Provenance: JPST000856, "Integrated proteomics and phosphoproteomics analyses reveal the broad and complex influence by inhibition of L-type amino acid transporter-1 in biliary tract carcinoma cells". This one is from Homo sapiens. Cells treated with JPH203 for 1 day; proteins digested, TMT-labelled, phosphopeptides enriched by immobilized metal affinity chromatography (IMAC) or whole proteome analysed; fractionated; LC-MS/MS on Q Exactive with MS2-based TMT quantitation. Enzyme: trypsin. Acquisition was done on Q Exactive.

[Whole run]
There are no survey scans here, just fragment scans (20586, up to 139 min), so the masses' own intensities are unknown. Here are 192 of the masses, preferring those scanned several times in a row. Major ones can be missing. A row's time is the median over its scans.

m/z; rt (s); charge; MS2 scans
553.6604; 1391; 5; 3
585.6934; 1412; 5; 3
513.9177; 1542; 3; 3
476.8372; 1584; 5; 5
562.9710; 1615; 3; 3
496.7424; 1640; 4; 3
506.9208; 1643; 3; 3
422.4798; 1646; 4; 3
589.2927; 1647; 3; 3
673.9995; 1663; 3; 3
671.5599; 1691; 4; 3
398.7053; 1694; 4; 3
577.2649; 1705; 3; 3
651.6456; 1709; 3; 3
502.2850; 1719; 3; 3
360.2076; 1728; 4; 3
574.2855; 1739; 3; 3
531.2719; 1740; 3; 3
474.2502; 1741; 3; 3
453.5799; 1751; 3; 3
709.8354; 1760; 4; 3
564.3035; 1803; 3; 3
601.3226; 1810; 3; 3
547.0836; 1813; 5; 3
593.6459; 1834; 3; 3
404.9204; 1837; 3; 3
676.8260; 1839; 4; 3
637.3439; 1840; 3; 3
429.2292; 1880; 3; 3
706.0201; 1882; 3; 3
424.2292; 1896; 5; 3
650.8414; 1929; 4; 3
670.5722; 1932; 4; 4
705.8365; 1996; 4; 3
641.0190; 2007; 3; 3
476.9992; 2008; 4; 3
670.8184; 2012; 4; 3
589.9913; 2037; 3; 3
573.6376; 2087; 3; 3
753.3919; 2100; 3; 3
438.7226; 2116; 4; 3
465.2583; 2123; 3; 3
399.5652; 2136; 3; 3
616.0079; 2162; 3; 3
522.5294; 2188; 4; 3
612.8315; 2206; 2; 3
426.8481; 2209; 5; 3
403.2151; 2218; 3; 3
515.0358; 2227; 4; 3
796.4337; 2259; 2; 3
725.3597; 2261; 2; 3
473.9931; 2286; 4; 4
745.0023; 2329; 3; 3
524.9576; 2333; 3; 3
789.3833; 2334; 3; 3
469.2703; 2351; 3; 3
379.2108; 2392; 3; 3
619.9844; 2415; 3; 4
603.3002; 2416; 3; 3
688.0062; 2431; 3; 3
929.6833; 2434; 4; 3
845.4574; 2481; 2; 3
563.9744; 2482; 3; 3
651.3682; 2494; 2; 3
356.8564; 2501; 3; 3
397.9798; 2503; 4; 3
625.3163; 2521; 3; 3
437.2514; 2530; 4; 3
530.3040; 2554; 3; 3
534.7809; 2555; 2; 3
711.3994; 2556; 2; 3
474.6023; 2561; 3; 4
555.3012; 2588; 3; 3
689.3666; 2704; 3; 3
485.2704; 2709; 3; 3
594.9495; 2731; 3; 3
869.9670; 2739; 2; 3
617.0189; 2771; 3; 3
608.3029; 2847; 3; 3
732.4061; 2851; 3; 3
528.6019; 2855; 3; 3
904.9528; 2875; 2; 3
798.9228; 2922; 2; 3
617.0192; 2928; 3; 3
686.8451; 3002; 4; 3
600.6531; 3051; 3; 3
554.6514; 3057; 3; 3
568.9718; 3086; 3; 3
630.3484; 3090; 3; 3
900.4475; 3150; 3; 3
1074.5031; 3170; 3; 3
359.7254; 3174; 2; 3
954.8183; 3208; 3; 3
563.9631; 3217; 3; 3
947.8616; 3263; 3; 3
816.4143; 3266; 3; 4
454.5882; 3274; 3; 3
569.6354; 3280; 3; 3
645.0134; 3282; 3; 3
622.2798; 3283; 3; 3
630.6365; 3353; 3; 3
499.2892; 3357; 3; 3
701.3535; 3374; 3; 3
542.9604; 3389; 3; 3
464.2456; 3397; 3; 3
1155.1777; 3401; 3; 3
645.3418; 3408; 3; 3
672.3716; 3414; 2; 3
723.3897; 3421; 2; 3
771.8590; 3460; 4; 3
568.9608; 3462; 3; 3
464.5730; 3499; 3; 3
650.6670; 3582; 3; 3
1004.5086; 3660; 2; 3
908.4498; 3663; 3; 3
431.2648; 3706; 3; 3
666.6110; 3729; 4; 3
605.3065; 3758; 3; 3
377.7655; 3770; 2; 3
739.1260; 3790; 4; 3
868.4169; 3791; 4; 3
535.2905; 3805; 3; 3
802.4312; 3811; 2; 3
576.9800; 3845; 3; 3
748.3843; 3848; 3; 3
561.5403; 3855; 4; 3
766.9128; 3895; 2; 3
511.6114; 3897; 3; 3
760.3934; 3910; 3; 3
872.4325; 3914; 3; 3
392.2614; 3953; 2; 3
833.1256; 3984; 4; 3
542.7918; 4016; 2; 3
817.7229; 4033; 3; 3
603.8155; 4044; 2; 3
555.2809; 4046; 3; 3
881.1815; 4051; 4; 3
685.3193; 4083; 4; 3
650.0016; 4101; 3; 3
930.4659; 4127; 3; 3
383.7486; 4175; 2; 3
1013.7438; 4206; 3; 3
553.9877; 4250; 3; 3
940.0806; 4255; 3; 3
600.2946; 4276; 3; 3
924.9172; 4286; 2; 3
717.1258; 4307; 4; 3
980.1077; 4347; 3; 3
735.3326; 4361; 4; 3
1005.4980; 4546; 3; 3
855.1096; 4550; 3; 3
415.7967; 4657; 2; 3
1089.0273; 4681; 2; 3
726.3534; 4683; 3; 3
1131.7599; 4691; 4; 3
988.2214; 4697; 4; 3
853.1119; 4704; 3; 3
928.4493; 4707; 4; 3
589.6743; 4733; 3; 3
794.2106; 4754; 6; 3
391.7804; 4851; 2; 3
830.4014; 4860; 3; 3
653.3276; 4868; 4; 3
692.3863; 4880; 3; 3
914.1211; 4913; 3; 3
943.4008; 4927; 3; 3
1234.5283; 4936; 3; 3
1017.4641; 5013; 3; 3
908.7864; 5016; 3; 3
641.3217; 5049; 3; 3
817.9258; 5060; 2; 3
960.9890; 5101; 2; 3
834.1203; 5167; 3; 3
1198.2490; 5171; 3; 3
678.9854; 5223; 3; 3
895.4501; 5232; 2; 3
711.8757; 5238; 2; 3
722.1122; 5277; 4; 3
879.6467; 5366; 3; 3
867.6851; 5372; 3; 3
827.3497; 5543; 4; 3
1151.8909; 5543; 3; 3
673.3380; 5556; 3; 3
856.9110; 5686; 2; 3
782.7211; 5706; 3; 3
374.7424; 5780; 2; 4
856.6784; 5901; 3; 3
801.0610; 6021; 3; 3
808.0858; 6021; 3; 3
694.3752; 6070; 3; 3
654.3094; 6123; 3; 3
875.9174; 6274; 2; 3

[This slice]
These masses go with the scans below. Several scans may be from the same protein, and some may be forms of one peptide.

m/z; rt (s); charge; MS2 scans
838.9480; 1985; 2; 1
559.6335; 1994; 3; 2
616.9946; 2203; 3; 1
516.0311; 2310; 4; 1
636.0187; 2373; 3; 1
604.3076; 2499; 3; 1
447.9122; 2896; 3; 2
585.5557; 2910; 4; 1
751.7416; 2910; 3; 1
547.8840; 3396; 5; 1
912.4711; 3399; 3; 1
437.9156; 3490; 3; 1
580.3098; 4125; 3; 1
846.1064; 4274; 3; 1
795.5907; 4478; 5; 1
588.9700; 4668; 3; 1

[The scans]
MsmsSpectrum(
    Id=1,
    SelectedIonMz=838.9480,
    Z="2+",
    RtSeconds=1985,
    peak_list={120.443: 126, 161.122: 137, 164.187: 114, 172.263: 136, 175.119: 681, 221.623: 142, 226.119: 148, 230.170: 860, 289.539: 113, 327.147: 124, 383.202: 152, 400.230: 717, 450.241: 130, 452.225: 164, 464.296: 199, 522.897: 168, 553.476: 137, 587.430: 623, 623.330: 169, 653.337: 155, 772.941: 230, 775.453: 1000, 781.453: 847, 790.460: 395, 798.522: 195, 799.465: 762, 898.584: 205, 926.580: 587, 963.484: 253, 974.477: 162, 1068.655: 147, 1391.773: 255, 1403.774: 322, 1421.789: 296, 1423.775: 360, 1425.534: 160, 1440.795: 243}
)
Interpreted peaks: 175.119 (y_1) | 400.230 (y_3) | 587.430 (b_1) | 798.522 (b_4) | 926.580 (b_5) | 383.202 (y_3-NH3) | 653.337 (y_6-H3PO4) | 898.584 (a_5) | 230.170 (tag ion)
Likeliest peptide: [TMT6plex]-K[TMT6plex]GPGQPSS[Phospho]PQR
Match confidence: strong
Also possible: [TMT6plex]-K[TMT6plex]GPGQPS[Phospho]SPQR - very weak
Positional isomers that this scan does not fully resolve.

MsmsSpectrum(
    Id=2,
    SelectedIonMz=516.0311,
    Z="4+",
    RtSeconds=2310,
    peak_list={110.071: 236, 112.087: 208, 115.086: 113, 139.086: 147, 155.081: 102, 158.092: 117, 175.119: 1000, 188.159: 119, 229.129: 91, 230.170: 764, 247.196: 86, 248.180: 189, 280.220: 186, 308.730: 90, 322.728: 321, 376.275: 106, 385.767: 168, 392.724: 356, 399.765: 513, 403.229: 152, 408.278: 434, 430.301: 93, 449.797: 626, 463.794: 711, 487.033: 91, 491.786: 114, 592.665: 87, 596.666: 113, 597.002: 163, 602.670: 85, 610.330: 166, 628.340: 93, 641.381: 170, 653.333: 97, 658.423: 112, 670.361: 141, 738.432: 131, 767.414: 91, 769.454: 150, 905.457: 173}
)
Interpreted peaks: 175.119 (y_1) | 403.229 (y_3) | 392.724 (y_6 2+) | 322.728 (b_2 2+) | 399.765 (b_4 2+) | 463.794 (b_5 2+) | 158.092 (y_1-NH3) | 670.361 (y_5-NH3) | 767.414 (y_6-NH3) | 610.330 (int(PQRLD)) | 112.087 (R-NH3 immonium) | 230.170 (tag ion)
Likeliest peptide: [TMT6plex]-K[TMT6plex]GPGQPSS[Phospho]PQRLDR
Match confidence: moderate
Also possible: [TMT6plex]-K[TMT6plex]GPGQPS[Phospho]SPQRLDR - very weak
Positional isomers that this scan does not fully resolve.

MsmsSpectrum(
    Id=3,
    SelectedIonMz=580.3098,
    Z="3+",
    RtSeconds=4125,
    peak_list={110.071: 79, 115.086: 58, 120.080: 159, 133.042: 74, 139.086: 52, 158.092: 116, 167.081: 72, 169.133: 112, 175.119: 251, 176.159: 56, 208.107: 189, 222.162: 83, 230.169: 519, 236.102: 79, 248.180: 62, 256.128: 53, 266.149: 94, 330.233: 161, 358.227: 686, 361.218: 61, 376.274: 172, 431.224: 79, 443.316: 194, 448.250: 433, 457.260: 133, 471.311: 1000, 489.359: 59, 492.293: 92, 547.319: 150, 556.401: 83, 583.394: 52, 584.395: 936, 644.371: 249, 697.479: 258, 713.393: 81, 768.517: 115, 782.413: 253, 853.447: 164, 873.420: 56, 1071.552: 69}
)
Interpreted peaks: 175.119 (y_1) | 361.218 (y_3) | 448.250 (y_4) | 547.319 (y_5) | 644.371 (y_6) | 358.227 (b_1) | 471.311 (b_2) | 584.395 (b_3) | 697.479 (b_4) | 768.517 (b_5) | 158.092 (y_1-NH3) | 431.224 (y_4-NH3) | 713.393 (y_7-H3PO4) | 873.420 (y_8-H3PO4) | 330.233 (a_1) | 443.316 (a_2) | 556.401 (a_3) | 133.042 (C(cam) immonium) | 230.169 (tag ion)
Likeliest peptide: [TMT6plex]-QILIAC[Carbamidomethyl]S[Phospho]PVSSVR
Match confidence: very strong
Also possible: none found

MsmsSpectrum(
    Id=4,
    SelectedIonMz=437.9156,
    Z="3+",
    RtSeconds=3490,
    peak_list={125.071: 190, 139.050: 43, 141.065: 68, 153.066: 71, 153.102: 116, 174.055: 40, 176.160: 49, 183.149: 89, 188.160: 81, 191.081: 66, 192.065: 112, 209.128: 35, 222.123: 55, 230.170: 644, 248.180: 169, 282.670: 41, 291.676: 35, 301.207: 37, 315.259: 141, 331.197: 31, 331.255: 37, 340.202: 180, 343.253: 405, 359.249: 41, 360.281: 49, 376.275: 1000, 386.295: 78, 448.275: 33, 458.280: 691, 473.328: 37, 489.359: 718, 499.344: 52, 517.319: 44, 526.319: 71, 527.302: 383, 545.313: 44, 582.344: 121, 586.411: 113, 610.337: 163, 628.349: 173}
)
Interpreted peaks: 376.275 (y_1) | 489.359 (y_2) | 586.411 (y_3) | 343.253 (b_1) | 458.280 (b_2) | 545.313 (b_3) | 359.249 (y_1-NH3) | 527.302 (b_3-H2O) | 628.349 (b_4-H3PO4) | 315.259 (a_1) | 517.319 (a_3) | 230.170 (tag ion)
Likeliest peptide: [TMT6plex]-LDST[Phospho]PLK[TMT6plex]
Match confidence: strong
Also possible: [TMT6plex]-LDS[Phospho]TPLK[TMT6plex] - very weak
Positional isomers that this scan does not fully resolve.

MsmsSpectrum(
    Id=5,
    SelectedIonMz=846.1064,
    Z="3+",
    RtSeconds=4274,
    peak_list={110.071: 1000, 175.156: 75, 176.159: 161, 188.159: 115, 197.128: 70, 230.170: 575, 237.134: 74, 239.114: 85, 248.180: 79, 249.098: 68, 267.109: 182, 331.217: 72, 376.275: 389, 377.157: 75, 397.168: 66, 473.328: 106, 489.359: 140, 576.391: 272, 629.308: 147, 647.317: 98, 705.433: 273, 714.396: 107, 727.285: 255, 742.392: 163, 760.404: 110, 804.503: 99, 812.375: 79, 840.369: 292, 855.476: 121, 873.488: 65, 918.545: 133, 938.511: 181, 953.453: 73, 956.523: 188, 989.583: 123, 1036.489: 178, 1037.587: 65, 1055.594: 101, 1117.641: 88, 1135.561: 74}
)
Interpreted peaks: 376.275 (y_1) | 489.359 (y_2) | 576.391 (y_3) | 705.433 (y_4) | 804.503 (y_5) | 918.545 (y_6) | 989.583 (y_7) | 1117.641 (y_8) | 397.168 (b_1) | 727.285 (b_4) | 840.369 (b_5) | 953.453 (b_6) | 629.308 (b_4-H3PO4) | 742.392 (b_5-H3PO4) | 855.476 (b_6-H3PO4) | 956.523 (b_7-H3PO4) | 1036.489 (b_7-H2O) | 1055.594 (b_8-H3PO4) | 1135.561 (b_8-H2O) | 812.375 (a_5) | 237.134 (int(VH)) | 239.114 (int(HE-CO)) | 249.098 (int(HE-H2O)) | 267.109 (int(HE)) | 110.071 (H immonium) | 230.170 (tag ion)
Likeliest peptide: [TMT6plex]-S[Phospho]SENILTVHEQANVESLK[TMT6plex]
Match confidence: strong
Also possible: [TMT6plex]-SS[Phospho]ENILTVHEQANVESLK[TMT6plex] - very weak
Positional isomers that this scan does not fully resolve.

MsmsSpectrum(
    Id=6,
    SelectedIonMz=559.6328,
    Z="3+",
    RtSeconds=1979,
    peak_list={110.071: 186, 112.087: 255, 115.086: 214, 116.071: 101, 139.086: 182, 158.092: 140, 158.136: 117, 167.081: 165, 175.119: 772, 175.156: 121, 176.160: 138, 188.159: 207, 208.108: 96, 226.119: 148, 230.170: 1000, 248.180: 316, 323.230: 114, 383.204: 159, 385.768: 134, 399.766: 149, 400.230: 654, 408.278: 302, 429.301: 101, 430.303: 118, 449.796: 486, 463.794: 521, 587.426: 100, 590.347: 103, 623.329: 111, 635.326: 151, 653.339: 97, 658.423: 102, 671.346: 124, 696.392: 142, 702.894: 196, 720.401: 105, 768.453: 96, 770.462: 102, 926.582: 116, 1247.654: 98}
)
The same neutral mass as scan 1, at another charge and at about the same time. The peaks in common include scan 1's b_1, b_5, y_1 and y_3.
Interpreted peaks: 175.119 (y_1) | 400.230 (y_3) | 587.426 (b_1) | 399.766 (b_4 2+) | 926.582 (b_5) | 463.794 (b_5 2+) | 158.092 (y_1-NH3) | 383.204 (y_3-NH3) | 653.339 (y_6-H3PO4) | 590.347 (b_8-H3PO4 2+) | 112.087 (R-NH3 immonium) | 230.170 (tag ion)
Likeliest peptide: [TMT6plex]-K[TMT6plex]GPGQPSS[Phospho]PQR
Match confidence: strong
Also possible: [TMT6plex]-K[TMT6plex]GPGQPS[Phospho]SPQR - very weak
Positional isomers that this scan does not fully resolve.

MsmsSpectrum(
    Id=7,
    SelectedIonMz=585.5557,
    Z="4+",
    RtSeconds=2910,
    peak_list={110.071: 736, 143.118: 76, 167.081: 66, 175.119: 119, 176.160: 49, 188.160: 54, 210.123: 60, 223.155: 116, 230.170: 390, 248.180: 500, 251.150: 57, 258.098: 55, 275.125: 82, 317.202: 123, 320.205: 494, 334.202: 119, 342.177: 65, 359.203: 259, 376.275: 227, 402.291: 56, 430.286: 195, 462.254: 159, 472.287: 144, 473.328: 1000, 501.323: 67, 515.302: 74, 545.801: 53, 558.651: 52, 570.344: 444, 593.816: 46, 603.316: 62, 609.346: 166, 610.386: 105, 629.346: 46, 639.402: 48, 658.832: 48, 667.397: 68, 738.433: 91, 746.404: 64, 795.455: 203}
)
Interpreted peaks: 376.275 (y_1) | 473.328 (y_2) | 610.386 (y_3) | 545.801 (y_8 2+) | 603.316 (y_9 2+) | 317.202 (b_1) | 430.286 (b_2) | 501.323 (b_3) | 658.832 (y_10-NH3 2+) | 570.344 (b_4-H3PO4) | 667.397 (b_5-H3PO4) | 738.433 (b_6-H3PO4) | 795.455 (b_7-H3PO4) | 402.291 (a_2) | 275.125 (int(HH)) | 110.071 (H immonium) | 230.170 (tag ion)
Likeliest peptide: [TMT6plex]-SLAS[Phospho]PAGLQDGSAQHHPK[TMT6plex]
Match confidence: very strong
Also possible: none found

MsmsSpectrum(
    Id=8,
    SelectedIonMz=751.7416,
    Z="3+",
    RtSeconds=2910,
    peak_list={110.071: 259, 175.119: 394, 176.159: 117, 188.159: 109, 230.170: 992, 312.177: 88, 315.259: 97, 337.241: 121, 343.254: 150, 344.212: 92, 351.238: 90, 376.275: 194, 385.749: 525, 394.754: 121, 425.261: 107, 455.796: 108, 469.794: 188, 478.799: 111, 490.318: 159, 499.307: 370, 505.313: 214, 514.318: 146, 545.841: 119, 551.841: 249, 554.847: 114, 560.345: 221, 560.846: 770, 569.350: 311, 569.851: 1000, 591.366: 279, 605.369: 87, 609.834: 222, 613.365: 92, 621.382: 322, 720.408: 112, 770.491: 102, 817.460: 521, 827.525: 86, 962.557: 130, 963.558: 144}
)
Interpreted peaks: 376.275 (y_1) | 490.318 (y_2) | 591.366 (y_3) | 720.408 (y_4) | 817.460 (y_5) | 344.212 (b_1) | 351.238 (b_2 2+) | 770.491 (b_3-H3PO4) | 385.749 (b_3-H3PO4 2+) | 469.794 (b_5-H3PO4 2+) | 505.313 (b_6-H3PO4 2+) | 554.847 (b_7-H3PO4 2+) | 605.369 (b_8-H3PO4 2+) | 230.170 (tag ion)
Likeliest peptide: [TMT6plex]-NK[TMT6plex]S[Phospho]PAAVTEPETNK[TMT6plex]
Match confidence: very strong
Also possible: none found

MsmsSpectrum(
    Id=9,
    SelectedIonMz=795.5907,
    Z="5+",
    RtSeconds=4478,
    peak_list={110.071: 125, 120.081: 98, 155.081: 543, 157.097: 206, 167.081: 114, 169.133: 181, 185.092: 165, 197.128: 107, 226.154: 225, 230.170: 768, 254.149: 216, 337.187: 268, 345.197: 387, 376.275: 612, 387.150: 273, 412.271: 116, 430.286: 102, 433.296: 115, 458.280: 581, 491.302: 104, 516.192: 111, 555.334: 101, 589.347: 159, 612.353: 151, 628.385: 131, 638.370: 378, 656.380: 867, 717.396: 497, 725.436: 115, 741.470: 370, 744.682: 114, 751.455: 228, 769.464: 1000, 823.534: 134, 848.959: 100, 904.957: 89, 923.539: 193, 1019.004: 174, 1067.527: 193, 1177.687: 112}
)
Interpreted peaks: 376.275 (y_1) | 491.302 (y_2) | 717.396 (y_4) | 345.197 (b_1) | 458.280 (b_2) | 555.334 (b_3) | 656.380 (b_4) | 769.464 (b_5) | 923.539 (b_7) | 904.957 (y_14-H3PO4 2+) | 638.370 (b_4-H2O) | 751.455 (b_5-H2O) | 430.286 (a_2) | 628.385 (a_4) | 741.470 (a_5) | 155.081 (int(PG)) | 157.097 (int(GV)) | 167.081 (int(SP-H2O)) | 185.092 (int(SP)) | 254.149 (int(PGV)) | 387.150 (int(PSSD)) | 516.192 (int(PSSDE)) | 110.071 (H immonium) | 230.170 (tag ion)
Likeliest peptide: [TMT6plex]-DLPTIPGVTSPSSDEPPM[Oxidation]EASQSHLRNS[Phospho]PEDK[TMT6plex] with an M+1 precursor
Match confidence: weak
Also possible: [TMT6plex]-DLPTIPGVTSPSSDEPPM[Oxidation]EASQS[Phospho]HLRNSPEDK[TMT6plex] with an M+1 precursor - very weak; [TMT6plex]-DLPTIPGVTSPSSDEPPM[Oxidation]EAS[Phospho]QSHLRNSPEDK[TMT6plex] with an M+1 precursor - very weak; [TMT6plex]-DLPTIPGVTS[Phospho]PSSDEPPM[Oxidation]EASQSHLRNSPEDK[TMT6plex] with an M+1 precursor - very weak
Positional isomers that this scan does not fully resolve.

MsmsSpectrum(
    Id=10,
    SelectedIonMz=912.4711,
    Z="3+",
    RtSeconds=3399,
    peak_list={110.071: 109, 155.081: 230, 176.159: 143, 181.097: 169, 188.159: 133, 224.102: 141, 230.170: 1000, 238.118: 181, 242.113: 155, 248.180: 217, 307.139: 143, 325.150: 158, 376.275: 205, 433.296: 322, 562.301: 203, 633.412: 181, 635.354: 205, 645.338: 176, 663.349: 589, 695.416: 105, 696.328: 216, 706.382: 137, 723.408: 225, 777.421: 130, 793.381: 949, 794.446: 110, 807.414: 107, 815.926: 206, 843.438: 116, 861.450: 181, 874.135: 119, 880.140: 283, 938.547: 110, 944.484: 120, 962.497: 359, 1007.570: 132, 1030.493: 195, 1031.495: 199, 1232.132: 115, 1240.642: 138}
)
Interpreted peaks: 376.275 (y_1) | 433.296 (y_2) | 633.412 (y_4) | 938.547 (y_7) | 723.408 (b_4) | 794.446 (b_5) | 815.926 (b_12 2+) | 1007.570 (y_8-H3PO4) | 706.382 (b_4-NH3) | 777.421 (b_5-NH3) | 807.414 (b_12-NH3 2+) | 695.416 (a_4) | 110.071 (H immonium) | 230.170 (tag ion)
Likeliest peptide: [TMT6plex]-HRAEAPPLEREDS[Phospho]GTFSLGK[TMT6plex]
Match confidence: strong
Also possible: none found

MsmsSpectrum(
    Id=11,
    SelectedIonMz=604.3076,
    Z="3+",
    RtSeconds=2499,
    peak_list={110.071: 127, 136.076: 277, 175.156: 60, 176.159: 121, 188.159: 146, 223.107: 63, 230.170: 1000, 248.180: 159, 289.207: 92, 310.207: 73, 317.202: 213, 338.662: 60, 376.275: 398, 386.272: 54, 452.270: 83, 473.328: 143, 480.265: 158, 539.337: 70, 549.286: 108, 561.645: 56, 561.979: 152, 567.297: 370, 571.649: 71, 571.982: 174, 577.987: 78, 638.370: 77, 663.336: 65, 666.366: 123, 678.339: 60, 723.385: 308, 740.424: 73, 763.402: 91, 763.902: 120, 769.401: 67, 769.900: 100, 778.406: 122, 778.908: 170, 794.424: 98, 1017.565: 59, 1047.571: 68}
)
Interpreted peaks: 376.275 (y_1) | 310.207 (y_3 2+) | 317.202 (b_1) | 480.265 (b_2) | 567.297 (b_3) | 666.366 (b_4) | 723.385 (b_5) | 794.424 (b_6) | 1047.571 (y_9-H3PO4) | 549.286 (b_3-H2O) | 289.207 (a_1) | 452.270 (a_2) | 638.370 (a_4) | 571.649 (parent-H3PO4 3+) | 136.076 (Y immonium) | 230.170 (tag ion)
Likeliest peptide: [TMT6plex]-SYSVGASGSS[Phospho]SRK[TMT6plex]
Match confidence: weak
Also possible: [TMT6plex]-SYSVGAS[Phospho]GSSSRK[TMT6plex] - very weak; [TMT6plex]-SYSVGASGS[Phospho]SSRK[TMT6plex] - very weak; [TMT6plex]-SYSVGASGSSS[Phospho]RK[TMT6plex] - very weak
Positional isomers that this scan does not fully resolve.

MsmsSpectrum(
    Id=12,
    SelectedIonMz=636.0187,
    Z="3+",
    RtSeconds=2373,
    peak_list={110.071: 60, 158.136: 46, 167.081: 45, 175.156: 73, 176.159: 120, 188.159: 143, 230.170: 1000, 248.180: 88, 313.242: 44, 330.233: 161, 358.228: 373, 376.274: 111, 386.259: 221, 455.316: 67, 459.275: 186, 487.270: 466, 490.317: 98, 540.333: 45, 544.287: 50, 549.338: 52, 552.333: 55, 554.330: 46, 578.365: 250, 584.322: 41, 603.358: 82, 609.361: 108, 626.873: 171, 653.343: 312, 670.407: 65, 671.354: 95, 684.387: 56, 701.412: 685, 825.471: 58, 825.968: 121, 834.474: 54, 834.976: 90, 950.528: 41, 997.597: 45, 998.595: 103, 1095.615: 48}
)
Interpreted peaks: 376.274 (y_1) | 490.317 (y_2) | 701.412 (y_4) | 578.365 (y_6 2+) | 358.228 (b_1) | 487.270 (b_2) | 584.322 (b_3) | 684.387 (y_4-NH3) | 653.343 (b_4-H3PO4) | 554.330 (b_6-H3PO4 2+) | 330.233 (a_1) | 459.275 (a_2) | 603.358 (parent-H3PO4 3+) | 455.316 (int(PK[TMT6plex])) | 230.170 (tag ion)
Likeliest peptide: [TMT6plex]-QEPS[Phospho]PK[TMT6plex]PNNK[TMT6plex]
Match confidence: very strong
Also possible: none found

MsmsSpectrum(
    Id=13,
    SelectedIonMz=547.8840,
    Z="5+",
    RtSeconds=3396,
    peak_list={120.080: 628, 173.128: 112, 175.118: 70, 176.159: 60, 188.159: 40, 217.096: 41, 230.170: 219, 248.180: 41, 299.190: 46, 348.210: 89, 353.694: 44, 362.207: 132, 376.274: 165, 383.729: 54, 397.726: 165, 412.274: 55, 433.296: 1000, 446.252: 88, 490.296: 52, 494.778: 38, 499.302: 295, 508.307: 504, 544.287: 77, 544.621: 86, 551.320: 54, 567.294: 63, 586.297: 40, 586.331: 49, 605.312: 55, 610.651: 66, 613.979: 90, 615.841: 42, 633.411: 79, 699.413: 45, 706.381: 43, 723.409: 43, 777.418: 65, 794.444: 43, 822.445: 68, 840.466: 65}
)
The same neutral mass as scan 10, in a different charge state and at about the same time. Recurring here: that scan's b_4, b_5, y_1, y_2 and y_4.
Interpreted peaks: 376.274 (y_1) | 433.296 (y_2) | 633.411 (y_4) | 723.409 (b_4) | 362.207 (b_4 2+) | 794.444 (b_5) | 397.726 (b_5 2+) | 446.252 (b_6 2+) | 494.778 (b_7 2+) | 551.320 (b_8 2+) | 615.841 (b_9 2+) | 544.287 (b_12 3+) | 706.381 (b_4-NH3) | 353.694 (b_4-NH3 2+) | 777.418 (b_5-NH3) | 120.080 (F immonium) | 230.170 (tag ion) | 544.621 (b_12 3+ isotope)
Likeliest peptide: [TMT6plex]-HRAEAPPLEREDS[Phospho]GTFSLGK[TMT6plex]
Match confidence: weak
Also possible: [TMT6plex]-HRAEAPPLEREDSGT[Phospho]FSLGK[TMT6plex] - very weak
Positional isomers that this scan does not fully resolve.

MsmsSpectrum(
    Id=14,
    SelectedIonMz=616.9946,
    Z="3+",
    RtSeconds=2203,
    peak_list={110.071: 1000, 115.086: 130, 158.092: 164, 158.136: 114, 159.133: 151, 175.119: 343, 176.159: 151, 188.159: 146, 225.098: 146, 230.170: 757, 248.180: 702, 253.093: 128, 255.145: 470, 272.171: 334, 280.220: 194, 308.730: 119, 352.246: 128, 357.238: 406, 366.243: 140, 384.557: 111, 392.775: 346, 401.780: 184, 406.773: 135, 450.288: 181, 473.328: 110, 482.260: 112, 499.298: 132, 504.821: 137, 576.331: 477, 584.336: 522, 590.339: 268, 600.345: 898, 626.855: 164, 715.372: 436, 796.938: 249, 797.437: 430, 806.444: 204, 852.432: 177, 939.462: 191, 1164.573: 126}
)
Interpreted peaks: 175.119 (y_1) | 272.171 (y_2) | 499.298 (y_4) | 600.345 (y_5) | 715.372 (y_6) | 852.432 (y_7) | 939.462 (y_8) | 158.092 (y_1-NH3) | 255.145 (y_2-NH3) | 1164.573 (y_11-H3PO4) | 357.238 (b_3-H3PO4 2+) | 406.773 (b_4-H3PO4 2+) | 450.288 (b_5-H3PO4 2+) | 576.331 (b_7-H3PO4 2+) | 626.855 (b_8-H3PO4 2+) | 584.336 (parent-H3PO4 3+) | 225.098 (int(SH)) | 253.093 (int(HD)) | 110.071 (H immonium) | 230.170 (tag ion)
Likeliest peptide: [TMT6plex]-K[TMT6plex]GS[Phospho]VSHDTVQPR
Match confidence: very strong
Also possible: none found

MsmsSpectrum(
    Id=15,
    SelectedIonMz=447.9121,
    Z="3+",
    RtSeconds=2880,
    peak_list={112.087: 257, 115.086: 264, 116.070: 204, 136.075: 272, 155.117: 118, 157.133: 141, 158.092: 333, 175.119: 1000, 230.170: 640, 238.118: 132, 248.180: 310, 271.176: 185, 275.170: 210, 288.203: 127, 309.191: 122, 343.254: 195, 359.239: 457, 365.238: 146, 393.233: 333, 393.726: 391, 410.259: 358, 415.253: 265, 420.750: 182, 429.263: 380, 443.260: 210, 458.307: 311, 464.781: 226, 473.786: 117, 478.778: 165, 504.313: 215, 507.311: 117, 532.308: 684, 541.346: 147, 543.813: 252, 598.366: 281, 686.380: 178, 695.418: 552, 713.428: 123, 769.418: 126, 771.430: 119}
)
Interpreted peaks: 175.119 (y_1) | 288.203 (y_2) | 359.239 (y_3) | 458.307 (y_4) | 393.233 (b_1) | 275.170 (b_2 2+) | 158.092 (y_1-NH3) | 271.176 (y_2-NH3) | 541.346 (y_5-H3PO4) | 598.366 (y_6-H3PO4) | 695.418 (y_7-H3PO4) | 532.308 (b_2-NH3) | 686.380 (b_4-NH3) | 393.726 (b_5-H3PO4 2+) | 443.260 (b_6-H3PO4 2+) | 478.778 (b_7-H3PO4 2+) | 365.238 (a_1) | 415.253 (parent-H3PO4 3+) | 112.087 (R-NH3 immonium) | 136.075 (Y immonium) | 230.170 (tag ion)
Likeliest peptide: [TMT6plex]-YRPGT[Phospho]VALR
Match confidence: very strong
Also possible: none found

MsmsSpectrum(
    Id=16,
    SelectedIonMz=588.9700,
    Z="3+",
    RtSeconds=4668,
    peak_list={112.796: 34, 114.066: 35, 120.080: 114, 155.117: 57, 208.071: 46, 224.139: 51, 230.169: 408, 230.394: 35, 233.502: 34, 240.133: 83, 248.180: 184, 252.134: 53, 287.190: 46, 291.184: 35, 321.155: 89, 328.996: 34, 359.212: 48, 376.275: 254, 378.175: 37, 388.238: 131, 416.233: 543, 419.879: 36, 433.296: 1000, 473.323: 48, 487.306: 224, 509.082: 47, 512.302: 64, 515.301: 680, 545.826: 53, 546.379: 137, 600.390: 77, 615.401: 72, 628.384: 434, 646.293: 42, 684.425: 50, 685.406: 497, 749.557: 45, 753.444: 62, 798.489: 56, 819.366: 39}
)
Interpreted peaks: 376.275 (y_1) | 433.296 (y_2) | 546.379 (y_3) | 287.190 (b_1) | 416.233 (b_2) | 515.301 (b_3) | 628.384 (b_4) | 685.406 (b_5) | 798.489 (b_6) | 615.401 (y_4-H3PO4) | 388.238 (a_2) | 487.306 (a_3) | 600.390 (a_4) | 230.169 (tag ion)
Likeliest peptide: [TMT6plex]-GEVLGLS[Phospho]SS[Phospho]LGK[TMT6plex]
Match confidence: weak
Also possible: [TMT6plex]-GEVLGLSS[Phospho]S[Phospho]LGK[TMT6plex] - very weak; [TMT6plex]-GEVLGLS[Phospho]S[Phospho]SLGK[TMT6plex] - very weak
Positional isomers that this scan does not fully resolve.

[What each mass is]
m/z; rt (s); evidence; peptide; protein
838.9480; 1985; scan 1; [TMT6plex]-K[TMT6plex]GPGQPSS[Phospho]PQR (site uncertain); CD2BP2
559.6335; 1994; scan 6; [TMT6plex]-K[TMT6plex]GPGQPSS[Phospho]PQR (site uncertain); CD2BP2
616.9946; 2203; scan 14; [TMT6plex]-K[TMT6plex]GS[Phospho]VSHDTVQPR; REPS1
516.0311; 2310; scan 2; [TMT6plex]-K[TMT6plex]GPGQPSS[Phospho]PQRLDR (site uncertain); CD2BP2
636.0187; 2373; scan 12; [TMT6plex]-QEPS[Phospho]PK[TMT6plex]PNNK[TMT6plex]; CPSF7
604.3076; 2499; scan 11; [TMT6plex]-SYSVGASGSS[Phospho]SRK[TMT6plex] (site uncertain); CPSF7
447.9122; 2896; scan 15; [TMT6plex]-YRPGT[Phospho]VALR; H3-3A (or a close relative)
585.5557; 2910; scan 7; [TMT6plex]-SLAS[Phospho]PAGLQDGSAQHHPK[TMT6plex]; HPS4
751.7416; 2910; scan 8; [TMT6plex]-NK[TMT6plex]S[Phospho]PAAVTEPETNK[TMT6plex]; KATNA1
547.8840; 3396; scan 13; [TMT6plex]-HRAEAPPLEREDS[Phospho]GTFSLGK[TMT6plex] (site uncertain); PRKRA
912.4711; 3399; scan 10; [TMT6plex]-HRAEAPPLEREDS[Phospho]GTFSLGK[TMT6plex]; PRKRA
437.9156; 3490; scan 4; [TMT6plex]-LDST[Phospho]PLK[TMT6plex] (site uncertain); KATNA1
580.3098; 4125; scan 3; [TMT6plex]-QILIAC[Carbamidomethyl]S[Phospho]PVSSVR; DNTTIP2
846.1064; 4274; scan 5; [TMT6plex]-S[Phospho]SENILTVHEQANVESLK[TMT6plex] (site uncertain); DNTTIP2
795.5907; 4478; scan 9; [TMT6plex]-DLPTIPGVTSPSSDEPPM[Oxidation]EASQSHLRNS[Phospho]PEDK[TMT6plex] with an M+1 precursor (site uncertain); EIF4EBP1
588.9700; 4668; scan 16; [TMT6plex]-GEVLGLS[Phospho]SS[Phospho]LGK[TMT6plex] (site uncertain); HPS4

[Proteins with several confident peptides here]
- Scans 1, 2 and 6: 2 peptides of CD2 antigen cytoplasmic tail-binding protein 2 (CD2BP2, O95400). These scans cover residues 188-201 of its 341 residues.
- Scans 3 and 5: 2 peptides of Deoxynucleotidyltransferase terminal-interacting protein 2 (DNTTIP2, Q5QJE6). These scans cover residues 111-123 and 273-290 of its 756 residues.
- Scans 4 and 8: 2 peptides of Katanin p60 ATPase-containing subunit A1 (KATNA1, O75449). These scans cover residues 78-84 and 168-181 of its 491 residues.
- Scans 7 and 16: 2 peptides of BLOC-3 complex member HPS4 (HPS4, Q9NQG7). These scans cover residues 269-286 and 347-358 of its 708 residues.
- Scans 11 and 12: 2 peptides of Cleavage and polyadenylation specificity factor subunit 7 (CPSF7, Q8N684). These scans cover residues 57-66 and 407-419 of its 471 residues.